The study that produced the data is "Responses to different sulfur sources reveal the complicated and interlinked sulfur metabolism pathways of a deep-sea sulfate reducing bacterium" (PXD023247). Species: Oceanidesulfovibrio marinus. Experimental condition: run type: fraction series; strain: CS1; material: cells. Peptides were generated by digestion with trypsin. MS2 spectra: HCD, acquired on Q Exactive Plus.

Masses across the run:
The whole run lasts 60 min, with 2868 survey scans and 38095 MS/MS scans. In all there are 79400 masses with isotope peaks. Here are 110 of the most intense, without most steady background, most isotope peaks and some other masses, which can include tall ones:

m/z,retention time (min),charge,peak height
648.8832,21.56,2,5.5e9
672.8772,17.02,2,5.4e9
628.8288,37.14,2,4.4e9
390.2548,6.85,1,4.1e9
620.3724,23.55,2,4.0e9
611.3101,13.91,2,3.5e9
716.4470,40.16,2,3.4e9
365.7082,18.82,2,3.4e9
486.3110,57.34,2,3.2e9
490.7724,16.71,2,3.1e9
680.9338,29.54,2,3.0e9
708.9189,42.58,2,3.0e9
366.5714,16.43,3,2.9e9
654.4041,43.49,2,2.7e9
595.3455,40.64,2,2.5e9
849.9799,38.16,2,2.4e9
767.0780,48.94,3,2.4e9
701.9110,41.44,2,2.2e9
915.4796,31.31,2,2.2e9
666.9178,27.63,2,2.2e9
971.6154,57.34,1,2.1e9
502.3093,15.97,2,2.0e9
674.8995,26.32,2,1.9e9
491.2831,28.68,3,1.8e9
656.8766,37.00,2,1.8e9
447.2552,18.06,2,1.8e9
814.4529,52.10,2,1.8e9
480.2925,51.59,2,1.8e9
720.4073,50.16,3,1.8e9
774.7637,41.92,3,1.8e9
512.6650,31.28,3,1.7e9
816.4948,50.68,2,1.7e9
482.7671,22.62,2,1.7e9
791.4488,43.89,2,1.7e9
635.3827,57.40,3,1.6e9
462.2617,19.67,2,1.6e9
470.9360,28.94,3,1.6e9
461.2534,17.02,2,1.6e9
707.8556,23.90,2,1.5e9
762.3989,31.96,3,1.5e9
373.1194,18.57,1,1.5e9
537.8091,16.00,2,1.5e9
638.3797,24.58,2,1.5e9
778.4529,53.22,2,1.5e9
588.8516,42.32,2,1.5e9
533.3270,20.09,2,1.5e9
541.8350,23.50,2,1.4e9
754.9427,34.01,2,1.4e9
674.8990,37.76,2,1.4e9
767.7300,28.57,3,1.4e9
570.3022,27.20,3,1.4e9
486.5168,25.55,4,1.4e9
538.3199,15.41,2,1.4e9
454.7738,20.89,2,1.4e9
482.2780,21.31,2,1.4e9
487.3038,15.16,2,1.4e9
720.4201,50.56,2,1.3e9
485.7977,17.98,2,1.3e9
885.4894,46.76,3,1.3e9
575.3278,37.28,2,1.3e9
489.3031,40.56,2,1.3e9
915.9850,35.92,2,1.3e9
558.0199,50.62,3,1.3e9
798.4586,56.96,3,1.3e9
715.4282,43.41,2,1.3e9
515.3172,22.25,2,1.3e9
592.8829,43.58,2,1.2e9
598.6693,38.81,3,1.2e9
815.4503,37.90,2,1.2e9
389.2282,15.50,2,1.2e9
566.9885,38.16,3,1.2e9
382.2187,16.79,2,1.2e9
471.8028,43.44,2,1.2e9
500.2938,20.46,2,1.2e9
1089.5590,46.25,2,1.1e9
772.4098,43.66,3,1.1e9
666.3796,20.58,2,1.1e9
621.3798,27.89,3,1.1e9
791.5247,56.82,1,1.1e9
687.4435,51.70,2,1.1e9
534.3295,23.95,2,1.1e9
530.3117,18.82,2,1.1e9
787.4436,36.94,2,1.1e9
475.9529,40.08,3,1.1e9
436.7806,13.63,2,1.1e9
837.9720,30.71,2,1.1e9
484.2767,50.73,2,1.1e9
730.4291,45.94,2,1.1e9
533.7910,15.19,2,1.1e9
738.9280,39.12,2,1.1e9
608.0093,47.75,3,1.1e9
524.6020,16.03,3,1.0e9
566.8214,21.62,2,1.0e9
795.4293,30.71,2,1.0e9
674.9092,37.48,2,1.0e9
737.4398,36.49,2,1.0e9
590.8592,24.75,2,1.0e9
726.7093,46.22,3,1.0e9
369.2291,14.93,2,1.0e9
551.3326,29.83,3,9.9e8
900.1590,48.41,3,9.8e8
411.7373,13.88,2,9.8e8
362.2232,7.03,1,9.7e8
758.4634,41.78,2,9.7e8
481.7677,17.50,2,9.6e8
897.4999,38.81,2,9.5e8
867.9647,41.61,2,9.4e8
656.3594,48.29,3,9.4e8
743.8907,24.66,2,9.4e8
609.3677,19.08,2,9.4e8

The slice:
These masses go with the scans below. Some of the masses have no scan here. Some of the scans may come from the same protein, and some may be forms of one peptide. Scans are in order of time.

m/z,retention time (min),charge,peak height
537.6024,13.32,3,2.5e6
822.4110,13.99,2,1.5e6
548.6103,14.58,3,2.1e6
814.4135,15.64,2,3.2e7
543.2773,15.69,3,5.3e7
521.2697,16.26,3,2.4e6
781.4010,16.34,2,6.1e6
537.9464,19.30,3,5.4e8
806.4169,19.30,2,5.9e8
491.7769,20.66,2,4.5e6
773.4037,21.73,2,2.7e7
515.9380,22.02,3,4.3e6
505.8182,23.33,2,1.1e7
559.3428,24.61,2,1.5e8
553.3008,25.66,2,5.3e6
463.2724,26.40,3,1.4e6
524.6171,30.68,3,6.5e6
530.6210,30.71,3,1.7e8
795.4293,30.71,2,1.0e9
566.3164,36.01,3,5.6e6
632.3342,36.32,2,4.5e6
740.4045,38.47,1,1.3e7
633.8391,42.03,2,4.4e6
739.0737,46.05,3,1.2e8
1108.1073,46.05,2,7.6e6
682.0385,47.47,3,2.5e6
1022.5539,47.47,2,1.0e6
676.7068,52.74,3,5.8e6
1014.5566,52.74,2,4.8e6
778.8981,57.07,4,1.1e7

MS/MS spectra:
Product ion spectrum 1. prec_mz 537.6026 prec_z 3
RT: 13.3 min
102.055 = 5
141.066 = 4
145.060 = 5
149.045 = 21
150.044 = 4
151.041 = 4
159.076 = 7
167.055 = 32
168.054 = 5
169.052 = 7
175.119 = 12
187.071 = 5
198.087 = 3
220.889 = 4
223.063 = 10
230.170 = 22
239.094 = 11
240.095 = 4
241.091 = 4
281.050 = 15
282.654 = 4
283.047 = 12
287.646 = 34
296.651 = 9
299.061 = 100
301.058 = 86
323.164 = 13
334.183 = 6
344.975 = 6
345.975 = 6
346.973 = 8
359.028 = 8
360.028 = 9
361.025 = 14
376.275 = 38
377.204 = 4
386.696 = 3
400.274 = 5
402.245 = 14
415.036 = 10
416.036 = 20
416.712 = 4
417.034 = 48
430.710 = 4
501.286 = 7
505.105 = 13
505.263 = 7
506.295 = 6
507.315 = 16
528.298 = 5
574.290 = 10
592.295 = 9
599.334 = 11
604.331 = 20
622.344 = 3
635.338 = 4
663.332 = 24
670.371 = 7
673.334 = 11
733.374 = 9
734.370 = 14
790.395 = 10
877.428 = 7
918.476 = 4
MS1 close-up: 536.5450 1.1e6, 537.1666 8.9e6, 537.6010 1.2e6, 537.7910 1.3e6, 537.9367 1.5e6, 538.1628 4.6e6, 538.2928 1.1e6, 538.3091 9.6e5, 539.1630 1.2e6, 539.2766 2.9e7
Labelled peaks: immonium E 102.055; cleaved tag 230.170; y1+ 376.275; b1+ 377.204; y5-H2O++ 386.696; b2+ 505.263; y2+ 507.315; b3-CH4SO+ 528.298; b3-H2O+ 574.290; b3+ 592.295; b4-CH4SO+ 599.334; y3+ 604.331; a4+ 635.338; b4+ 663.332; b5-CH4SO+ 670.371; y4+ 733.374; b5+ 734.370; y5+ 790.395; y6+ 877.428
Best hit: [TMT6plex]-M[Oxidation]QSAASGEN[Ammonia-loss]MK[TMT6plex]
Confidence in the match: likely
Lower-ranked matches: none
Source protein: sulfate adenylyltransferase (sat, A0A6P1ZKR7), if the peptide is right

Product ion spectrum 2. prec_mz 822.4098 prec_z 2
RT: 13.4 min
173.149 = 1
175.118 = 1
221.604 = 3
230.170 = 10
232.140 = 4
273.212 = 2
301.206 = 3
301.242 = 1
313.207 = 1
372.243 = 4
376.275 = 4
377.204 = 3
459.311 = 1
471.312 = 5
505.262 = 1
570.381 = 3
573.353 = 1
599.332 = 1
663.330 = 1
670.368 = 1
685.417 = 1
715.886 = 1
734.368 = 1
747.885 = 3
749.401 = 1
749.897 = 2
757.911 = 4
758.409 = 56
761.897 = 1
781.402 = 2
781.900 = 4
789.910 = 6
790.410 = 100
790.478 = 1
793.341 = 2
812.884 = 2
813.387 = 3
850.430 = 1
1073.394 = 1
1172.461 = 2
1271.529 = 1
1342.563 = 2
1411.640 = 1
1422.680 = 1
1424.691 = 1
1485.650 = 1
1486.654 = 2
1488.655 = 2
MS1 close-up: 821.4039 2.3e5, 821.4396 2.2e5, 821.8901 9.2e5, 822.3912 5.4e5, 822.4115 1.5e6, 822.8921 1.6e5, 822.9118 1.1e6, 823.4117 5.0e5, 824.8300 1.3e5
Labelled peaks: cleaved tag 230.170; y1+ 376.275; b1+ 377.204; y2-CH4SO+ 459.311; b2+ 505.262; y3-CH4SO+ 573.353; b4-CH4SO+ 599.332; b4+ 663.330; b5-CH4SO+ 670.368; b5+ 734.368; prec-CH4SO++ 790.410
Best hit: [TMT6plex]-M[Oxidation]QSAASGENM[Oxidation]K[TMT6plex]
Confidence in the match: probable
Lower-ranked matches: none
Source protein: sulfate adenylyltransferase (sat, A0A6P1ZKR7)

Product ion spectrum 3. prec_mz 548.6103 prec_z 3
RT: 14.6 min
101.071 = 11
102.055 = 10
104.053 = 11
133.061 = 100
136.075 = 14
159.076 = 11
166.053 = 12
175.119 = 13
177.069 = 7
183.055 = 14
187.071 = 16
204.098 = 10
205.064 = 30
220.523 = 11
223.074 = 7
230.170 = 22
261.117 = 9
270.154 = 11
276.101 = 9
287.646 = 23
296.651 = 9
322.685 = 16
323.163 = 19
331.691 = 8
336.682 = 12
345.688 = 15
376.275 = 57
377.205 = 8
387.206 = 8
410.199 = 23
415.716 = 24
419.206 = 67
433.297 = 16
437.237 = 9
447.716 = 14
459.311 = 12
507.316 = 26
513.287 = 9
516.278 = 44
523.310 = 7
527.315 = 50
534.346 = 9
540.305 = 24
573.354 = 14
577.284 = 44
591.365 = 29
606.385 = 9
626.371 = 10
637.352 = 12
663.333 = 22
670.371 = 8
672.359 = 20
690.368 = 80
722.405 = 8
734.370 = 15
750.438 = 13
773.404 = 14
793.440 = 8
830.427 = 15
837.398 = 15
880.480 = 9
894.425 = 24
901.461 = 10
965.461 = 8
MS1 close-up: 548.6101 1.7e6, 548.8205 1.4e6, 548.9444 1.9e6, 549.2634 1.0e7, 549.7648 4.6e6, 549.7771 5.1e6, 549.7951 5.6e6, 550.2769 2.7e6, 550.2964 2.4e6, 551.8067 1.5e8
The same neutral mass as scan 2, in a different charge state. The peaks in common include that scan's b1+, b4+, b5+ and y1+.
Labelled peaks: immonium Q 101.071; immonium E 102.055; immonium M 104.053; cleaved tag 230.170; y1+ 376.275; b1+ 377.205; y2-CH4SO+ 459.311; y2+ 523.310; y3-CH4SO+ 573.354; y3+ 637.352; b4+ 663.333; b5-CH4SO+ 670.371; b5+ 734.370
Best hit: [TMT6plex]-M[Oxidation]QSAASGENM[Oxidation]K[TMT6plex]
Confidence in the match: probable
Lower-ranked matches: none
Source protein: sulfate adenylyltransferase (sat, A0A6P1ZKR7)

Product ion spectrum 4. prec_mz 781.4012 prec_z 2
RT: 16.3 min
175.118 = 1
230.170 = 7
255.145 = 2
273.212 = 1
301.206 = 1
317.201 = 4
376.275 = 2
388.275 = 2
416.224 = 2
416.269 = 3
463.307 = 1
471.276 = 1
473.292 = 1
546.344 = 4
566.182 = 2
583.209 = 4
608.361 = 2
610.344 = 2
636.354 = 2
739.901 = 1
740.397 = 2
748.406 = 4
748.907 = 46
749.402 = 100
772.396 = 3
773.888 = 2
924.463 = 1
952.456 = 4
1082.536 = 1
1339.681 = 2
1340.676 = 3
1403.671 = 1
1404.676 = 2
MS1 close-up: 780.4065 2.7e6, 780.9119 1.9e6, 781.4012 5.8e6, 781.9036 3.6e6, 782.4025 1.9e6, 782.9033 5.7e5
Labelled peaks: cleaved tag 230.170; b1+ 317.201; y1+ 376.275; a2+ 388.275; b2+ 416.269; y2+ 463.307; b3+ 473.292; y3-CH4SO+ 546.344; a4+ 608.361; y3+ 610.344; b4+ 636.354; y5-CH4SO+ 748.406; prec-CH4SO++ 749.402; prec-H2O++ 772.396; a7+ 924.463; b7+ 952.456; y8-CH4SO+ 1082.536
Best hit: [TMT6plex]-SVGYNSDM[Oxidation]SK[TMT6plex]
Confidence in the match: probable
Lower-ranked matches: none
Source protein: BMP family ABC transporter substrate-binding protein (DQK91_01575, A0A6P1ZQ49)

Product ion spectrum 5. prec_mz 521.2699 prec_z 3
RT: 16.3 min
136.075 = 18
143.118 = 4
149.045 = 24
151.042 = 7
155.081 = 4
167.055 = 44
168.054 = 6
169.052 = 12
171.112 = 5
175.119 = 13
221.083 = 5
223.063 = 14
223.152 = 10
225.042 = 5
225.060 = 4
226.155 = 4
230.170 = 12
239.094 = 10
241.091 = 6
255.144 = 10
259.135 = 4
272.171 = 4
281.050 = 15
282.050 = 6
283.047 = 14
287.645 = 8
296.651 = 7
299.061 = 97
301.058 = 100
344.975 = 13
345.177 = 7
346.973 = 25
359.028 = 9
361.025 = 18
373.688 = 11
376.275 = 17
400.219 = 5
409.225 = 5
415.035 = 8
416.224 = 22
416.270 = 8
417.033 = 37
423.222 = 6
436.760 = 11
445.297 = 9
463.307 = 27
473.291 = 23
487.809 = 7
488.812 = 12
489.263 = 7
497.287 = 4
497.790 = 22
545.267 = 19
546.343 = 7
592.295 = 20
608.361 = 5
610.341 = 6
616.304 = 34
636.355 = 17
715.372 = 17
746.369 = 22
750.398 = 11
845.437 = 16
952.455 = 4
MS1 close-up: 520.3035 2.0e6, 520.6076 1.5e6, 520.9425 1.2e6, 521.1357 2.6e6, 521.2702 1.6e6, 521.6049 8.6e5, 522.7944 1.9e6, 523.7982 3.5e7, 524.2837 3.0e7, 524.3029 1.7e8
Same neutral mass as scan 4, in a different charge state and at about the same time. Recurring here: that scan's b2+, b3+, b4+, b7+, y1+, y2+ and y3+.
Labelled peaks: immonium Y 136.075; y2-H2O++ 223.152; cleaved tag 230.170; y1+ 376.275; b2+ 416.270; a3+ 445.297; y2+ 463.307; b3+ 473.291; y3-CH4SO+ 546.343; a4+ 608.361; y3+ 610.341; b4+ 636.355; b5+ 750.398; b7+ 952.455
Best hit: [TMT6plex]-SVGYNSDM[Oxidation]SK[TMT6plex]
Confidence in the match: confident
Lower-ranked matches: none
Source protein: BMP family ABC transporter substrate-binding protein (DQK91_01575, A0A6P1ZQ49)

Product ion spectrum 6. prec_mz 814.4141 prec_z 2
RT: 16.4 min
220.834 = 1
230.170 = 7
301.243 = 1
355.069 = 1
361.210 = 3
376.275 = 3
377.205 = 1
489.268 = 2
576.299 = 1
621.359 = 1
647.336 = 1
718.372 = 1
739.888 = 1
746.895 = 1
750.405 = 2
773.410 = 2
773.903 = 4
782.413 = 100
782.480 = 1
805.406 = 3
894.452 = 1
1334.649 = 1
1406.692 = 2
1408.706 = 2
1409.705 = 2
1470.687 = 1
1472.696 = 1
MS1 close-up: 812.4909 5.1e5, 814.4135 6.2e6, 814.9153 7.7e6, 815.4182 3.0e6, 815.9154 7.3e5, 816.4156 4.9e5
Against scan 2, the neutral mass is about 15.99 Da lighter. The peaks in common include scan 2's y1+. Moved by the same mass: that scan's b1+ to 361.210, b2+ to 489.268, b4+ to 647.336, b5+ to 718.372.
Labelled peaks: cleaved tag 230.170; b1+ 361.210; y1+ 376.275; b2+ 489.268; b3+ 576.299; b4+ 647.336; b5+ 718.372; prec-CH4SO++ 782.413; b6+ 805.406
Best hit: [TMT6plex]-MQSAASGENM[Oxidation]K[TMT6plex]
Confidence in the match: probable
Lower-ranked matches: none
Source protein: sulfate adenylyltransferase (sat, A0A6P1ZKR7)

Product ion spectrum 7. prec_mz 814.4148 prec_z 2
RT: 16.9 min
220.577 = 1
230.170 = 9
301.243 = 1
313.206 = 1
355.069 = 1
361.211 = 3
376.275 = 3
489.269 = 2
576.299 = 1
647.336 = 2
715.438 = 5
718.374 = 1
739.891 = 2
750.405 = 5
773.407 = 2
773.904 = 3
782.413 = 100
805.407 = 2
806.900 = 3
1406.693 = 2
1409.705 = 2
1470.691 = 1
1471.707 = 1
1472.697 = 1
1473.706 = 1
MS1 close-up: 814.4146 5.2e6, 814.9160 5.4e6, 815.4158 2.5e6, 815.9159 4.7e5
Same precursor as scan 6. Recurring here: that scan's b1+, b2+, b3+, b4+, b5+, b6+ and y1+.
Labelled peaks: cleaved tag 230.170; b1+ 361.211; y1+ 376.275; b2+ 489.269; b3+ 576.299; b4+ 647.336; b5+ 718.374; prec-CH4SO++ 782.413; b6+ 805.407
Best hit: [TMT6plex]-MQSAASGENM[Oxidation]K[TMT6plex]
Confidence in the match: probable
Lower-ranked matches: none
Source protein: sulfate adenylyltransferase (sat, A0A6P1ZKR7)

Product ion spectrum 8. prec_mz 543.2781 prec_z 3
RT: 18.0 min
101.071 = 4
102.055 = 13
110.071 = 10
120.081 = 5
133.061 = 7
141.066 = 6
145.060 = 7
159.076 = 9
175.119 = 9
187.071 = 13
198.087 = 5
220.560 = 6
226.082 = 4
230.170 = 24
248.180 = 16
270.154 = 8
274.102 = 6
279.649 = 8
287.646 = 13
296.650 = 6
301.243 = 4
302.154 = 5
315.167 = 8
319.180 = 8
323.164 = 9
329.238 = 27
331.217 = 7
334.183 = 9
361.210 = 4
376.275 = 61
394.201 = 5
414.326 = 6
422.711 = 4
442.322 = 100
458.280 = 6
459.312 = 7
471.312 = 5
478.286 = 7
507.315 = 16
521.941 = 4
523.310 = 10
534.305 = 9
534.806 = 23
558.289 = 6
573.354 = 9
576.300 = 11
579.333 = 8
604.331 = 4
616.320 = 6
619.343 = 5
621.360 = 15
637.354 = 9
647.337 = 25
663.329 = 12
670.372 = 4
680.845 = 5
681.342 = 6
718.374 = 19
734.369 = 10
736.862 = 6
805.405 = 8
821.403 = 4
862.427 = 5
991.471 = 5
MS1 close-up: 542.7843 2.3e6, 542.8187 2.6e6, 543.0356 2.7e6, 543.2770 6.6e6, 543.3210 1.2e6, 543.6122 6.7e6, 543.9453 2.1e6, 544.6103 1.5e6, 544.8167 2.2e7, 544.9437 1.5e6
The same neutral mass as scan 6, at another charge, but 2 min later. Shared peaks include that scan's b1+, b3+, b4+, b5+, b6+ and y1+.
Labelled peaks: immonium Q 101.071; immonium E 102.055; cleaved tag 230.170; internal SGE 274.102; y3++ 319.180; b1+ 361.210; y1+ 376.275; y2-CH4SO+ 459.312; prec-CH4SO+++ 521.941; y2+ 523.310; b3-H2O+ 558.289; y3-CH4SO+ 573.354; b3+ 576.300; y3-H2O+ 619.343; y3+ 637.354; b4+ 647.337; b5+ 718.374; b6+ 805.405; b7+ 862.427; b8+ 991.471
Best hit: [TMT6plex]-MQSAASGENM[Oxidation]K[TMT6plex]
Confidence in the match: confident
Lower-ranked matches: none
Source protein: sulfate adenylyltransferase (sat, A0A6P1ZKR7)

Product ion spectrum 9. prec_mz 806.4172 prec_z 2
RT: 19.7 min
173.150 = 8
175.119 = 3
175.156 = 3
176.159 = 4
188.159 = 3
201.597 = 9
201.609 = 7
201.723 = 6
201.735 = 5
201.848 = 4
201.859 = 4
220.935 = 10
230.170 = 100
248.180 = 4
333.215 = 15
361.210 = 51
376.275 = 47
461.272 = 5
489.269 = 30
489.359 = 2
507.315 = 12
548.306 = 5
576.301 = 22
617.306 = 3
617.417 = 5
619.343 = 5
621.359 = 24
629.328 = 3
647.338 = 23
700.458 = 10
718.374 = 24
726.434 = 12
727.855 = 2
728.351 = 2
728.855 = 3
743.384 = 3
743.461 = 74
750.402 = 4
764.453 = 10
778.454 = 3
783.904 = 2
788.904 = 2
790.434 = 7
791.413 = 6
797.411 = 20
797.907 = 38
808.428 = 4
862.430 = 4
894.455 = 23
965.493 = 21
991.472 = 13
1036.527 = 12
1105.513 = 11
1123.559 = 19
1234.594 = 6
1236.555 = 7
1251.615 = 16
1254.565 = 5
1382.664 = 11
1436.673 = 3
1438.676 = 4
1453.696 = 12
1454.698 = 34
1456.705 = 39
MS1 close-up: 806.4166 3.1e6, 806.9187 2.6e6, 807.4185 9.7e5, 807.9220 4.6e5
Against scan 8, this peptide measures about 15.99 Da lighter. Recurring here: scan 8's b1+, b3+, b4+, b5+, b7+, b8+ and y1+. Shifted by that mass: scan 8's y2+ to 507.315, y3+ to 621.359.
Labelled peaks: cleaved tag 230.170; a1+ 333.215; b1+ 361.210; y1+ 376.275; a2+ 461.272; b2+ 489.269; y2+ 507.315; a3+ 548.306; b3+ 576.301; y10-H2O++ 617.306; a4+ 619.343; y3+ 621.359; b4-H2O+ 629.328; b4+ 647.338; b5+ 718.374; y4+ 750.402; prec-H2O++ 797.411; prec-NH3++ 797.907; b7+ 862.430; y6+ 894.455; y7+ 965.493; b8+ 991.472; y8+ 1036.527; b9+ 1105.513; y9+ 1123.559; y10-NH3+ 1234.594; b10+ 1236.555; y10+ 1251.615
Best hit: [TMT6plex]-MQSAASGENMK[TMT6plex]
Confidence in the match: confident
Lower-ranked matches: none
Source protein: sulfate adenylyltransferase (sat, A0A6P1ZKR7)

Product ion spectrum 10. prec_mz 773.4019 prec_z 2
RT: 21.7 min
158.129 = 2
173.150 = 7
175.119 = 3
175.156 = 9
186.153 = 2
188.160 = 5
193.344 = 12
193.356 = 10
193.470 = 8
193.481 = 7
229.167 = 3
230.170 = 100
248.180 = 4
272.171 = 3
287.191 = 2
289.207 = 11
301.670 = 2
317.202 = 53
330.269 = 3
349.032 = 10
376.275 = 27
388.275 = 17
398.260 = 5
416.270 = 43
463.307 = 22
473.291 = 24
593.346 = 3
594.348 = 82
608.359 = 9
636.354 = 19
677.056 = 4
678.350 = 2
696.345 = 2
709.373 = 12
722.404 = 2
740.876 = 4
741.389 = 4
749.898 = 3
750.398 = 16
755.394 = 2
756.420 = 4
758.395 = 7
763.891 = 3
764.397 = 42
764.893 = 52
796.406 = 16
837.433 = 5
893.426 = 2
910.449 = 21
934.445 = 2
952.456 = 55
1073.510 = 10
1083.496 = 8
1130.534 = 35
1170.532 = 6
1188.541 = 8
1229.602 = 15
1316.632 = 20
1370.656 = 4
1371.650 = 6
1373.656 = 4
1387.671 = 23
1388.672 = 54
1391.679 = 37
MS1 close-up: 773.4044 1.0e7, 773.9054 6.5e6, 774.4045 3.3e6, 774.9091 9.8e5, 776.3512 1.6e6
Relative to scan 4, the neutral mass is about 16.00 Da lighter. Shared peaks include scan 4's b1+, b2+, b3+, b4+, b7+, y1+ and y2+. Moved by the same mass: scan 4's y3+ to 594.348.
Labelled peaks: cleaved tag 230.170; a1+ 289.207; b1+ 317.202; y1+ 376.275; a2+ 388.275; b2-H2O+ 398.260; b2+ 416.270; y2+ 463.307; b3+ 473.291; y3+ 594.348; a4+ 608.359; b4+ 636.354; y4+ 709.373; a5+ 722.404; b5+ 750.398; prec-H2O++ 764.397; prec-NH3++ 764.893; y5+ 796.406; b6+ 837.433; y6-NH3+ 893.426; y6+ 910.449; b7-H2O+ 934.445; b7+ 952.456; y7+ 1073.510; b8+ 1083.496; y8+ 1130.534; b9+ 1170.532; y9+ 1229.602
Best hit: [TMT6plex]-SVGYNSDMSK[TMT6plex]
Confidence in the match: confident
Lower-ranked matches: none
Source protein: BMP family ABC transporter substrate-binding protein (DQK91_01575, A0A6P1ZQ49)

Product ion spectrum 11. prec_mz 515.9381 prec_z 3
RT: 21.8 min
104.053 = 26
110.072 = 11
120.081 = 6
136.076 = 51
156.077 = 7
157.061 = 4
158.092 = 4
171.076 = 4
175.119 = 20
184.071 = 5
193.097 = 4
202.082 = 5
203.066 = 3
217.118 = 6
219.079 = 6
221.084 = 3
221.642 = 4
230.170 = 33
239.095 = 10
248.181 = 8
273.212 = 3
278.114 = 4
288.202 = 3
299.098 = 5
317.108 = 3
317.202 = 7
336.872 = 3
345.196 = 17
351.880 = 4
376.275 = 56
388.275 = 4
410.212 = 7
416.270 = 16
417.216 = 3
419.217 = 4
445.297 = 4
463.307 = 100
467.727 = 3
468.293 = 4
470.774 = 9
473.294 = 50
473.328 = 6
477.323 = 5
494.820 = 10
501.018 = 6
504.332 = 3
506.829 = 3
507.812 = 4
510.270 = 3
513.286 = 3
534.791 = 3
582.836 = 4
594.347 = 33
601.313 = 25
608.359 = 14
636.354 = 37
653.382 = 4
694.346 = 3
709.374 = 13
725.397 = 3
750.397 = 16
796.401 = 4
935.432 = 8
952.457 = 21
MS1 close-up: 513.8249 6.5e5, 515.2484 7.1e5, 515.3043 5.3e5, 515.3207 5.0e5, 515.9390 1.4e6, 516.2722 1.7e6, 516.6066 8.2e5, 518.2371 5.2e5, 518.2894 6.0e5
The same neutral mass as scan 10, in a different charge state and at about the same time. The peaks in common include that scan's b4+, b5+, b7+, y1+, y2+, y3+, y4+ and y5+.
Labelled peaks: immonium M 104.053; immonium Y 136.076; internal NS-H2O 184.071; internal NS 202.082; internal SD 203.066; internal MS 219.079; cleaved tag 230.170; internal YN 278.114; internal NSD-H2O 299.098; internal NSD 317.108; b1+ 317.202; y1+ 376.275; a2+ 388.275; b2+ 416.270; a3+ 445.297; y2+ 463.307; b3+ 473.294; y3+ 594.347; a4+ 608.359; b4+ 636.354; y4+ 709.374; b5+ 750.397; y5+ 796.401; b7-NH3+ 935.432; b7+ 952.457
Best hit: [TMT6plex]-SVGYNSDMSK[TMT6plex]
Confidence in the match: confident
Lower-ranked matches: none
Source protein: BMP family ABC transporter substrate-binding protein (DQK91_01575, A0A6P1ZQ49)

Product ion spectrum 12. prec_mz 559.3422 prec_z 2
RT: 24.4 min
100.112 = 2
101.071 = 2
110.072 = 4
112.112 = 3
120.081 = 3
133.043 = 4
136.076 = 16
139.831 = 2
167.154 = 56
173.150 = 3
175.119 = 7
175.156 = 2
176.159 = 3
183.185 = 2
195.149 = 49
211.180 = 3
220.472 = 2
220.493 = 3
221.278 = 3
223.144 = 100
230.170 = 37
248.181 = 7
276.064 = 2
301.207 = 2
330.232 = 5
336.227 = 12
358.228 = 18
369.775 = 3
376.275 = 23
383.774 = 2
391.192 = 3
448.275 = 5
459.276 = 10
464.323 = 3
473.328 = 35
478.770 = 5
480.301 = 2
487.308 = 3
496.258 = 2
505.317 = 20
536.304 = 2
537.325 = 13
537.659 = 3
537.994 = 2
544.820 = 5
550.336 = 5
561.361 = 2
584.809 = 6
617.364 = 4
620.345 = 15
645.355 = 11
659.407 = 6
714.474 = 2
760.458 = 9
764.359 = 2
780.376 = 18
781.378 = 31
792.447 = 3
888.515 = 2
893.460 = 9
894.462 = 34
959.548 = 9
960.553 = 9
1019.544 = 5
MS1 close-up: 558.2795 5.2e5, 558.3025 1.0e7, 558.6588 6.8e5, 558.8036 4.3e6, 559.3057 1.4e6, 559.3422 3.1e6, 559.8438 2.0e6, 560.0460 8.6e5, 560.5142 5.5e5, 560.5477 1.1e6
Labelled peaks: cleaved tag 230.170; b1+ 301.207; a2+ 330.232; b2+ 358.228; y1+ 376.275; y2+ 473.328; prec-H2O++ 550.336; a5+ 617.364; b5+ 645.355; y5+ 760.458
Best hit: [TMT6plex]-AGMVGPK[TMT6plex]
Confidence in the match: unlikely
Lower-ranked matches: none
Source protein: Glycosyltransferase family 2 protein (E8L03_01830, A0ABX6NAX8), if the peptide is right

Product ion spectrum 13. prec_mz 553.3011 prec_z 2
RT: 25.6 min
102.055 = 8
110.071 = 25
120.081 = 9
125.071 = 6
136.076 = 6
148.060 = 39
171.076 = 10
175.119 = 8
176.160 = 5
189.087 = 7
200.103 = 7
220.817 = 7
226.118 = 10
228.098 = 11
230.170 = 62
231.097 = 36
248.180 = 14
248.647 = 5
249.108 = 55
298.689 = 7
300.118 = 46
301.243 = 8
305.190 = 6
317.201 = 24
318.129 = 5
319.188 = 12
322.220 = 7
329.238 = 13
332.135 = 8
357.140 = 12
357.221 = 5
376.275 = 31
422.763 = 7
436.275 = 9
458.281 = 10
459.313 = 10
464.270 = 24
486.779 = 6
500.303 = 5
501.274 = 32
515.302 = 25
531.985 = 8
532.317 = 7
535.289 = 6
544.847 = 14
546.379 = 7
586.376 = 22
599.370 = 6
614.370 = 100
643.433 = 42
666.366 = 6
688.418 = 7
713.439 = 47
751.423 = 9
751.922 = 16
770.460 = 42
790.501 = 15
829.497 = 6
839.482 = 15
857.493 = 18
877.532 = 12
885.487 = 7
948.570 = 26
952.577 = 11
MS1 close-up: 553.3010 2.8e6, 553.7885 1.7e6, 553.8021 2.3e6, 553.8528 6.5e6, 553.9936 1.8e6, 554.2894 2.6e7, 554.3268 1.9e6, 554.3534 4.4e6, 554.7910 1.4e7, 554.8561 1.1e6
Labelled peaks: immonium E 102.055; y1+ 148.060; cleaved tag 230.170; y2-H2O+ 231.097; y2+ 249.108; a1+ 301.243; y3-H2O+ 318.129; b1+ 329.238; b2+ 458.281; b3+ 515.302; a4+ 586.376; b4+ 614.370; b5+ 713.439; b6+ 770.460; a7+ 829.497; b7-H2O+ 839.482; b7+ 857.493
Best hit: [TMT6plex]-VEGVVGSTE
Confidence in the match: confident
Lower-ranked matches: none
Source protein: BMP family ABC transporter substrate-binding protein (DQK91_01575, A0A6P1ZQ49)

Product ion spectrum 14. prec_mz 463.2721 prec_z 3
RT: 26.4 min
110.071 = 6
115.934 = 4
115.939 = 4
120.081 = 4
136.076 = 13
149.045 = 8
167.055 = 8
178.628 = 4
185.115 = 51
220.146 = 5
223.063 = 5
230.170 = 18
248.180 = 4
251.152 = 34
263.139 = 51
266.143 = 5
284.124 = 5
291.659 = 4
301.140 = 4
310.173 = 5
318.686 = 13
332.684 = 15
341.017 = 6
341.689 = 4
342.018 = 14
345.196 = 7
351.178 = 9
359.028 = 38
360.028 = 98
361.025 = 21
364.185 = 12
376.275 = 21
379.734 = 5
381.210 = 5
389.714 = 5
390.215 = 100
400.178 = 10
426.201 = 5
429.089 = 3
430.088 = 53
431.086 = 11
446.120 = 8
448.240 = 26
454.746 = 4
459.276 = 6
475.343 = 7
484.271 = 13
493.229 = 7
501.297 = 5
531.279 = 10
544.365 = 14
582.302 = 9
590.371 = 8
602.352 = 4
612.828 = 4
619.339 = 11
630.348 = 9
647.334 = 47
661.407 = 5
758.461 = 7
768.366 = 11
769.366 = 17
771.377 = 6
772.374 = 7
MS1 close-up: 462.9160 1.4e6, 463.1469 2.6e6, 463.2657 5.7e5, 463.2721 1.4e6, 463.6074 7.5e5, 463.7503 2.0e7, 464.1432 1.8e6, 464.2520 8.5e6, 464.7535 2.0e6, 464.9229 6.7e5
Labelled peaks: cleaved tag 230.170; y1+ 376.275; y5++ 379.734; y2+ 475.343; b3+ 531.279; y3+ 590.371; a4+ 602.352; b4+ 630.348; y4+ 661.407; y5+ 758.461
Best hit: [TMT6plex]-GPM[Oxidation]VPADVK[TMT6plex]
Confidence in the match: likely
Lower-ranked matches: none
Source protein: BMP family ABC transporter substrate-binding protein (DQK91_01575, A0A6P1ZQ49), if the peptide is right

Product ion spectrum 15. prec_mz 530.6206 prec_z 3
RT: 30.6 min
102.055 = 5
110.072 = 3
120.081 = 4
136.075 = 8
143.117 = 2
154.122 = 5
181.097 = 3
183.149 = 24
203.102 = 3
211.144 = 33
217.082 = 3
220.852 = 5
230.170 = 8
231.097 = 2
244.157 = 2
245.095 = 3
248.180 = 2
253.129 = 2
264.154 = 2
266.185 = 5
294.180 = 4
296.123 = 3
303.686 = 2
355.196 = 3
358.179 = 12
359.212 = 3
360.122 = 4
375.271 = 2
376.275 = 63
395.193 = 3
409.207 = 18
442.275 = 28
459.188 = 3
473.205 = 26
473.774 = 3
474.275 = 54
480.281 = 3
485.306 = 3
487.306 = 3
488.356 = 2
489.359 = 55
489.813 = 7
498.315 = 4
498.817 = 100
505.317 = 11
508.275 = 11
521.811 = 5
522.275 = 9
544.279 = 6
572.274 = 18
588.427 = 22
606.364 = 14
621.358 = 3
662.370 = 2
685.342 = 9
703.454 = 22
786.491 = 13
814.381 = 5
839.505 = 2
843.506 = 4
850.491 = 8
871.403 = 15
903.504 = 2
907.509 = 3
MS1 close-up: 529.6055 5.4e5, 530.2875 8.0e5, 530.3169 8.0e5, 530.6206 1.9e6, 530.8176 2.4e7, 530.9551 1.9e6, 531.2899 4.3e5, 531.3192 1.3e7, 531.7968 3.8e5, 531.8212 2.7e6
Labelled peaks: immonium E 102.055; immonium Y 136.075; cleaved tag 230.170; y2-H2O++ 244.157; y3++ 303.686; b1+ 359.212; y1+ 376.275; y2-H2O+ 487.306; y2+ 505.317; b2+ 522.275; y3+ 606.364; b3+ 685.342; b4+ 814.381; b5+ 871.403
Best hit: [TMT6plex]-EYYEGLTEK[TMT6plex]
Confidence in the match: confident
Lower-ranked matches: none
Source protein: sulfate adenylyltransferase (sat, A0A6P1ZKR7)

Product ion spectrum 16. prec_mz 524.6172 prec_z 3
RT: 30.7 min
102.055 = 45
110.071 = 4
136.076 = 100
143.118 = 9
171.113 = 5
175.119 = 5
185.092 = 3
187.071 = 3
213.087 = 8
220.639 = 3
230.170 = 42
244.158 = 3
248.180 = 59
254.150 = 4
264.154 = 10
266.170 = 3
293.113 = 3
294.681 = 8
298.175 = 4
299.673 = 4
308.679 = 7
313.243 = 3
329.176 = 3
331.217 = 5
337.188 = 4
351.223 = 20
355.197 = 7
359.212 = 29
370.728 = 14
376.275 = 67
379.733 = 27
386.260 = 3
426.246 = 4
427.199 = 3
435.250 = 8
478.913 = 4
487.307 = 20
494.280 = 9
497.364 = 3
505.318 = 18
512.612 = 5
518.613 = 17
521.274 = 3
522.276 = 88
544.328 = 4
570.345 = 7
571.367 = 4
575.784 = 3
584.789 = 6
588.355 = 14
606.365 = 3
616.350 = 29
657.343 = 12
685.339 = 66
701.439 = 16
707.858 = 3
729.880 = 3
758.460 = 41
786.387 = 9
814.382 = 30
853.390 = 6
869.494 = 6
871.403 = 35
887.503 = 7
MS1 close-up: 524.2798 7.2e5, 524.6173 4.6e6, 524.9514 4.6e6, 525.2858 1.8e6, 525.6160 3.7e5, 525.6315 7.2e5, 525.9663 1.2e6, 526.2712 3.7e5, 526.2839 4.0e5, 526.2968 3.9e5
Labelled peaks: no assignments
Best hit: unknown

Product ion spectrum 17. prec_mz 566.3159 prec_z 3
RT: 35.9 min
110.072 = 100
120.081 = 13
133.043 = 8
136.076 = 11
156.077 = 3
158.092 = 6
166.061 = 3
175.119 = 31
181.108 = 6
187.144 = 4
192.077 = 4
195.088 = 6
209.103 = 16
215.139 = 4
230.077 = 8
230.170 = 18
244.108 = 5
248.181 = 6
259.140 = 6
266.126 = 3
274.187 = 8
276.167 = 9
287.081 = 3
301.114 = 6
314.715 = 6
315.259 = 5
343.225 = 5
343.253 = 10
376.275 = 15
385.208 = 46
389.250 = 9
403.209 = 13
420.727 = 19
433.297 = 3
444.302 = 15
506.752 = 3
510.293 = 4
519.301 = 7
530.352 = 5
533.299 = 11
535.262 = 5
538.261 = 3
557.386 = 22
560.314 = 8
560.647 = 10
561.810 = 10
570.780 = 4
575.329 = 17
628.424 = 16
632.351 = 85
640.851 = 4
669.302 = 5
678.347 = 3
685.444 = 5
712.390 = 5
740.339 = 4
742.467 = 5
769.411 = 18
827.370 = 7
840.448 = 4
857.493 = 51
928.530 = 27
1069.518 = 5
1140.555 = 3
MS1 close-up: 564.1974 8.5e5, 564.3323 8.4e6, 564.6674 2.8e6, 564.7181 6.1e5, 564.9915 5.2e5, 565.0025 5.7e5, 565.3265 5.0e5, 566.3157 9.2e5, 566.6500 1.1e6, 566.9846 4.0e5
Labelled peaks: immonium H 110.072; y1-NH3+ 158.092; y1+ 175.119; internal AH-CO 181.108; internal TL-CO 187.144; internal HG 195.088; internal AH 209.103; internal TL 215.139; internal GGD 230.077; cleaved tag 230.170; internal GW 244.108; y2-NH3+ 259.140; internal AHG 266.126; y2+ 276.167; internal AGGD 301.114; a1+ 315.259; b1+ 343.253; y6++ 385.208; y3+ 389.250; y7++ 420.727; b2+ 444.302; y9++ 506.752; b9++ 533.299; y10++ 535.262; b3+ 557.386; prec-H2O+++ 560.314; prec-H2O+++ M+1 560.647; b10++ 561.810; y11++ 570.780; y4+ 575.329; b4+ 628.424; y5+ 632.351; b5+ 685.444; b6+ 742.467; y6+ 769.411; y7+ 840.448; b7+ 857.493; b8+ 928.530; y10+ 1069.518; y11+ 1140.555
Best hit: [TMT6plex]-ITLAGGDAHGWITR
Confidence in the match: confident
Lower-ranked matches: none
Source protein: Uncharacterized protein (E8L03_02260, A0ABX6NB56)

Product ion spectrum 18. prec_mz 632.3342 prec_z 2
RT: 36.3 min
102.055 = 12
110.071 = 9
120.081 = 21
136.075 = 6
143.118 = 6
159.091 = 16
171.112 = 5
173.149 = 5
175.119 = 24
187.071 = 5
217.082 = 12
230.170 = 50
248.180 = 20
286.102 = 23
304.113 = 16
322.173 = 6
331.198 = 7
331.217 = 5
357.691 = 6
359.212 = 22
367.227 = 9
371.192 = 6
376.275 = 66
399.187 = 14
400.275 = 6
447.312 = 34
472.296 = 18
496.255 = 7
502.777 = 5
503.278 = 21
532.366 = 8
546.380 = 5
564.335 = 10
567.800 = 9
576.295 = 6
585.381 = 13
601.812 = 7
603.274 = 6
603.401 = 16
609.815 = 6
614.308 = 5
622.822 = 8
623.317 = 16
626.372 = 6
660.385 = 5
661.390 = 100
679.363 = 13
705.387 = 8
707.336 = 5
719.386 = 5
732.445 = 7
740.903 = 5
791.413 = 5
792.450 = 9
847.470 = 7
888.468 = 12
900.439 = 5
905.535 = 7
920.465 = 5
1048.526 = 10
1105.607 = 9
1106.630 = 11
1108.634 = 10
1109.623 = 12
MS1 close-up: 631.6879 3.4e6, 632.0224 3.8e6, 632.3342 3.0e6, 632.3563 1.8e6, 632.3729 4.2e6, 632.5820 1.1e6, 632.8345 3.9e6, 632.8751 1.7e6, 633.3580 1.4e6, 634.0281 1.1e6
Labelled peaks: immonium E 102.055; immonium W 159.091; b2+ 217.082; cleaved tag 230.170; b3-H2O+ 286.102; b3+ 304.113; y4++ 331.198; y1+ 376.275; b4-H2O+ 399.187; y3+ 564.335; b5+ 603.274; y4+ 661.390; y5+ 847.470
Best hit: SESLWPGMK[TMT6plex]
Confidence in the match: confident
Lower-ranked matches: none
Source protein: BMP family ABC transporter substrate-binding protein (DQK91_01575, A0A6P1ZQ49)

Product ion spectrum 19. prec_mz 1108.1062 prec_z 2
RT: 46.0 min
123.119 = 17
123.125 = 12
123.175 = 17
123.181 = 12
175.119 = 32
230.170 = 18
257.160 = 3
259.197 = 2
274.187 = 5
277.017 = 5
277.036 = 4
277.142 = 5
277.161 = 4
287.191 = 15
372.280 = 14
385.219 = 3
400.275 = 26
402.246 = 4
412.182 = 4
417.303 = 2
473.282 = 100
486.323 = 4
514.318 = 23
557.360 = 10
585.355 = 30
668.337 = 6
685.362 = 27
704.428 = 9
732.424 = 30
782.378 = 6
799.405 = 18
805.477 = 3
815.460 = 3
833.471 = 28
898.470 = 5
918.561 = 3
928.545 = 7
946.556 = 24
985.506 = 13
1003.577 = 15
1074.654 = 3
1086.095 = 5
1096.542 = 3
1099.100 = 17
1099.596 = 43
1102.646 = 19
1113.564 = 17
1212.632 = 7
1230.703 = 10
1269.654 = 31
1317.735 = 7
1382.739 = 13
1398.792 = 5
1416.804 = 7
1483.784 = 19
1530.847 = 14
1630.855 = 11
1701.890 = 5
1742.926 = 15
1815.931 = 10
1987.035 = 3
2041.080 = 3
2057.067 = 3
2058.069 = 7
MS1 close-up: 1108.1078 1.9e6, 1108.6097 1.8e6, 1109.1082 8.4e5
Labelled peaks: y1+ 175.119; cleaved tag 230.170; y2-NH3+ 257.160; a1+ 259.197; y2+ 274.187; b1+ 287.191; a2+ 372.280; y3-NH3+ 385.219; b2+ 400.275; y3+ 402.246; internal PDAQ 412.182; y4+ 473.282; a3+ 486.323; b3+ 514.318; a4+ 557.360; b4+ 585.355; y6-NH3+ 668.337; y6+ 685.362; a5+ 704.428; b5+ 732.424; y7-NH3+ 782.378; y7+ 799.405; a6+ 805.477; b6-H2O+ 815.460; b6+ 833.471; y8+ 898.470; a7+ 918.561; b7-H2O+ 928.545; b7+ 946.556; y9+ 985.506; b8+ 1003.577; a9+ 1074.654; y10-NH3+ 1096.542; prec-H2O++ 1099.100; prec-NH3++ 1099.596; b9+ 1102.646; y10+ 1113.564; y11+ 1212.632; b10+ 1230.703; y12+ 1269.654; b11+ 1317.735; y13+ 1382.739; b12-H2O+ 1398.792; b12+ 1416.804; y14+ 1483.784; b13+ 1530.847; y15+ 1630.855; y16+ 1701.890; b15+ 1742.926; y17+ 1815.931; b18+ 2041.080
Best hit: [TMT6plex]-GINAFTLGVQSVNPDAQVR
Confidence in the match: confident
Lower-ranked matches: none
Source protein: BMP family ABC transporter substrate-binding protein (DQK91_01575, A0A6P1ZQ49)

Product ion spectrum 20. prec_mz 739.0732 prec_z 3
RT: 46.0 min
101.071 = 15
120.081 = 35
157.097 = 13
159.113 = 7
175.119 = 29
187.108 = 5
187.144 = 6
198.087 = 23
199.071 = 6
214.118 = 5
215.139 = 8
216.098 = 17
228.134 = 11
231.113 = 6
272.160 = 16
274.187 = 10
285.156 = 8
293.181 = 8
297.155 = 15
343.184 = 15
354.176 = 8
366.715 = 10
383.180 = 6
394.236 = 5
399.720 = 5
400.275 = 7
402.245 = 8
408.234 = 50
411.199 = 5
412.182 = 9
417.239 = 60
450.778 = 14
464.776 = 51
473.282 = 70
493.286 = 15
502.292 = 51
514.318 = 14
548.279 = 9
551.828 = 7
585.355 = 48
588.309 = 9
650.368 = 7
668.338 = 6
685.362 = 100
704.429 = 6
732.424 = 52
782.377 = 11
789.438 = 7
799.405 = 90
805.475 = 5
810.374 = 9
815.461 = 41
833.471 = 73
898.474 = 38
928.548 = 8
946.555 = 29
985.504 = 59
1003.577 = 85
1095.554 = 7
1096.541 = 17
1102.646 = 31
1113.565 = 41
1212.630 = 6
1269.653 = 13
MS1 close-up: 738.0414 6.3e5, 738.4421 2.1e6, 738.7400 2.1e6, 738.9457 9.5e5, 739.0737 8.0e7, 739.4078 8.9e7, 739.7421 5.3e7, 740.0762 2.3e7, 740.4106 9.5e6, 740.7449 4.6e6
The same neutral mass as scan 19, in a different charge state and at about the same time. The peaks in common include that scan's y4+, y6+, y7+, y8+, y9+, y10+, y11+ and y12+.
Labelled peaks: immonium Q 101.071; immonium F 120.081; internal GV 157.097; internal SV-CO 159.113; y1+ 175.119; internal SV 187.108; internal TL-CO 187.144; internal QS-H2O 198.087; internal VN 214.118; internal TL 215.139; internal QS 216.098; internal IN 228.134; internal TLG 272.160; y2+ 274.187; internal GVQ 285.156; y6++ 343.184; b2+ 400.275; y3+ 402.245; internal PDAQ 412.182; y4+ 473.282; b3+ 514.318; y10-H2O++ 548.279; b4+ 585.355; y5+ 588.309; y6-NH3+ 668.338; y6+ 685.362; a5+ 704.429; b5+ 732.424; y7-NH3+ 782.377; y7+ 799.405; a6+ 805.475; b6-H2O+ 815.461; b6+ 833.471; y8+ 898.474; b7-H2O+ 928.548; b7+ 946.555; y9+ 985.504; b8+ 1003.577; y10-H2O+ 1095.554; y10-NH3+ 1096.541; b9+ 1102.646; y10+ 1113.565; y11+ 1212.630; y12+ 1269.653
Best hit: [TMT6plex]-GINAFTLGVQSVNPDAQVR
Confidence in the match: confident
Lower-ranked matches: none
Source protein: BMP family ABC transporter substrate-binding protein (DQK91_01575, A0A6P1ZQ49)

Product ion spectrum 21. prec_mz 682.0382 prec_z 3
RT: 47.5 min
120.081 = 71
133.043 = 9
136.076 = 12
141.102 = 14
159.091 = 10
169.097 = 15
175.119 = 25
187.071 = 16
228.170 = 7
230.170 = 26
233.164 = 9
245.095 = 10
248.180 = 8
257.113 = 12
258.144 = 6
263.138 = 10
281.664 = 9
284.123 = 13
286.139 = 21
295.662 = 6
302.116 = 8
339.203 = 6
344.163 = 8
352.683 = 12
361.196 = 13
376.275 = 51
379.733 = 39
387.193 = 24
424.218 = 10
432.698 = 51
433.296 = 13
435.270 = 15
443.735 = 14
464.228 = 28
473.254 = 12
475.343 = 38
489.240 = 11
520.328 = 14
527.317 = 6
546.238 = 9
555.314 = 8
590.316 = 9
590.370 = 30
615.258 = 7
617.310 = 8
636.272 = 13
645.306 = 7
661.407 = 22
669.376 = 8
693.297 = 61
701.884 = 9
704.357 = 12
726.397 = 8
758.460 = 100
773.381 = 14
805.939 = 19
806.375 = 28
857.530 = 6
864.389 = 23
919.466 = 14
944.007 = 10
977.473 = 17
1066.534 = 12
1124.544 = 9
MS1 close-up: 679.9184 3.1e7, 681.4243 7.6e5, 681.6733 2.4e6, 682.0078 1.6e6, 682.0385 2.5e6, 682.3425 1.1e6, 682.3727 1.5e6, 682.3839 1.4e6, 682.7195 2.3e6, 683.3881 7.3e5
Labelled peaks: immonium F 120.081; b2+ 187.071; cleaved tag 230.170; a3+ 258.144; internal PAD 284.123; b3+ 286.139; internal GPM[Oxidation] 302.116; internal PM[Oxidation]V 344.163; y1+ 376.275; y5++ 379.733; b5-H2O+ 424.218; y2+ 475.343; a6+ 527.317; internal PFGPM[Oxidation] 546.238; b6+ 555.314; y3+ 590.370; internal PFGPM[Oxidation]V 645.306; y4+ 661.407; y11++ 701.884; y5+ 758.460; y6+ 857.530
Best hit: EGVVGLSPFGPM[Oxidation]VPADVK[TMT6plex]
Confidence in the match: probable
Lower-ranked matches: none
Source protein: BMP family ABC transporter substrate-binding protein (DQK91_01575, A0A6P1ZQ49)

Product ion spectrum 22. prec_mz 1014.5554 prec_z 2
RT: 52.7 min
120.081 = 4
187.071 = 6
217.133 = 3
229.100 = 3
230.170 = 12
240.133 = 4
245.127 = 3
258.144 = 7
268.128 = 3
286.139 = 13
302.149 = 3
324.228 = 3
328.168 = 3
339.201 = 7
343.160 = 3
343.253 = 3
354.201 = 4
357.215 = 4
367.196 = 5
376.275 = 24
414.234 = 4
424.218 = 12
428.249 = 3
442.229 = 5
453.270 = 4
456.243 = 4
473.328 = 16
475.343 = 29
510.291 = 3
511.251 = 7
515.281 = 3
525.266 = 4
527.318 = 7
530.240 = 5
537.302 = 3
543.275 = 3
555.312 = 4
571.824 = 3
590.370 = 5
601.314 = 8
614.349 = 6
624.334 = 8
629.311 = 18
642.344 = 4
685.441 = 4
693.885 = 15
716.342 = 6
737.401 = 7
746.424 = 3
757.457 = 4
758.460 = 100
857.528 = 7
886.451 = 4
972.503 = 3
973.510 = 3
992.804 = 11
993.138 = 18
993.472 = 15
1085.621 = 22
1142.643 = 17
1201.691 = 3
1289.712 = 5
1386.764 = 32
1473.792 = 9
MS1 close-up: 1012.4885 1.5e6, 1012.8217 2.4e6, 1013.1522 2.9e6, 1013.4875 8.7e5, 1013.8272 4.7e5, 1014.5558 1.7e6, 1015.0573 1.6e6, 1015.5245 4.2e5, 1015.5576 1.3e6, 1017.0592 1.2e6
Against scan 21, this peptide measures about 16.00 Da lighter. Recurring here: that scan's b2+, b3+, b6+, y1+, y2+, y3+, y5+ and y6+. Moved by the same mass, divided by the ion's charge: scan 21's y11++ to 693.885.
Labelled peaks: immonium F 120.081; b2+ 187.071; internal PF-CO 217.133; internal PM 229.100; cleaved tag 230.170; internal PF 245.127; a3+ 258.144; b3-H2O+ 268.128; b3+ 286.139; internal PFG 302.149; internal PMV 328.168; internal VGLS 357.215; b4-H2O+ 367.196; y1+ 376.275; a5+ 414.234; b5-H2O+ 424.218; b5+ 442.229; y2+ 475.343; a6+ 527.318; internal PFGPM 530.240; b6-H2O+ 537.302; b6+ 555.312; y9++ 571.824; y3+ 590.370; a7+ 614.349; b7-H2O+ 624.334; internal PFGPMV 629.311; b7+ 642.344; y11++ 693.885; y12++ 737.401; y5+ 758.460; y6+ 857.528; y8+ 1085.621; y9+ 1142.643; y10+ 1289.712; y11+ 1386.764; y12+ 1473.792
Best hit: EGVVGLSPFGPMVPADVK[TMT6plex]
Confidence in the match: confident
Lower-ranked matches: none
Source protein: BMP family ABC transporter substrate-binding protein (DQK91_01575, A0A6P1ZQ49)

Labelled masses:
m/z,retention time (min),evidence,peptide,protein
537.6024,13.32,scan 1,[TMT6plex]-M[Oxidation]QSAASGEN[Ammonia-loss]MK[TMT6plex] (uncertain),"sat, if the peptide is right"
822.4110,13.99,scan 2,[TMT6plex]-M[Oxidation]QSAASGENM[Oxidation]K[TMT6plex],sat
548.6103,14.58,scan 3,[TMT6plex]-M[Oxidation]QSAASGENM[Oxidation]K[TMT6plex],sat
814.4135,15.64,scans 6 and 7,[TMT6plex]-MQSAASGENM[Oxidation]K[TMT6plex],sat
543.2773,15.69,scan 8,[TMT6plex]-MQSAASGENM[Oxidation]K[TMT6plex],sat
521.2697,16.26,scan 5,[TMT6plex]-SVGYNSDM[Oxidation]SK[TMT6plex],BMP family ABC transporter substrate-binding protein (A0A6P1ZQ49)
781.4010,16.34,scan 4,[TMT6plex]-SVGYNSDM[Oxidation]SK[TMT6plex],BMP family ABC transporter substrate-binding protein (A0A6P1ZQ49)
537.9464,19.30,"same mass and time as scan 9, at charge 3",[TMT6plex]-MQSAASGENMK[TMT6plex],sat
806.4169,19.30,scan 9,[TMT6plex]-MQSAASGENMK[TMT6plex],sat
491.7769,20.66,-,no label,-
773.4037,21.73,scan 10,[TMT6plex]-SVGYNSDMSK[TMT6plex],BMP family ABC transporter substrate-binding protein (A0A6P1ZQ49)
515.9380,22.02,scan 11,[TMT6plex]-SVGYNSDMSK[TMT6plex],BMP family ABC transporter substrate-binding protein (A0A6P1ZQ49)
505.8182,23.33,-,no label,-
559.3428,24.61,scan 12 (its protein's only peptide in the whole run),[TMT6plex]-AGMVGPK[TMT6plex] (only a guess),"Glycosyltransferase family 2 protein (A0ABX6NAX8), if the peptide is right (rests on one peptide)"
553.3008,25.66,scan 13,[TMT6plex]-VEGVVGSTE,BMP family ABC transporter substrate-binding protein (A0A6P1ZQ49)
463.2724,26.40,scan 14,[TMT6plex]-GPM[Oxidation]VPADVK[TMT6plex] (uncertain),"BMP family ABC transporter substrate-binding protein (A0A6P1ZQ49), if the peptide is right"
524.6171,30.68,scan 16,no label,-
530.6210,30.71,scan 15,[TMT6plex]-EYYEGLTEK[TMT6plex],sat
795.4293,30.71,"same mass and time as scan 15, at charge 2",[TMT6plex]-EYYEGLTEK[TMT6plex],sat
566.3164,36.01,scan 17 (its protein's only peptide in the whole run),[TMT6plex]-ITLAGGDAHGWITR,Uncharacterized protein (A0ABX6NB56) (rests on one peptide)
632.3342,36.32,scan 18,SESLWPGMK[TMT6plex],BMP family ABC transporter substrate-binding protein (A0A6P1ZQ49)
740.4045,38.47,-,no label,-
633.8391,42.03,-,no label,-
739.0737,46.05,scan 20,[TMT6plex]-GINAFTLGVQSVNPDAQVR,BMP family ABC transporter substrate-binding protein (A0A6P1ZQ49)
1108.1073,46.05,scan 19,[TMT6plex]-GINAFTLGVQSVNPDAQVR,BMP family ABC transporter substrate-binding protein (A0A6P1ZQ49)
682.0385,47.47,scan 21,EGVVGLSPFGPM[Oxidation]VPADVK[TMT6plex],BMP family ABC transporter substrate-binding protein (A0A6P1ZQ49)
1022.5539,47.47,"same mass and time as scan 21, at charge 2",EGVVGLSPFGPM[Oxidation]VPADVK[TMT6plex],BMP family ABC transporter substrate-binding protein (A0A6P1ZQ49)
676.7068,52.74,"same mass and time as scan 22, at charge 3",EGVVGLSPFGPMVPADVK[TMT6plex],BMP family ABC transporter substrate-binding protein (A0A6P1ZQ49)
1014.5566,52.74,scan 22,EGVVGLSPFGPMVPADVK[TMT6plex],BMP family ABC transporter substrate-binding protein (A0A6P1ZQ49)
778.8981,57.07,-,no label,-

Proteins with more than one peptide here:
- Scans 2, 3, 6, 7, 8, 9 and 15: 2 peptides of sulfate adenylyltransferase (sat, A0A6P1ZKR7). These scans cover residues 405-413 and 418-428 of its 428 residues. Scan 1 may belong here too.
- Scans 4, 5, 10, 11, 13, 18, 19, 20, 21 and 22: 5 peptides of BMP family ABC transporter substrate-binding protein (DQK91_01575, A0A6P1ZQ49). These scans cover residues 166-184, 232-241, 273-299 and 348-356 of its 356 residues. Scan 14 may belong here too.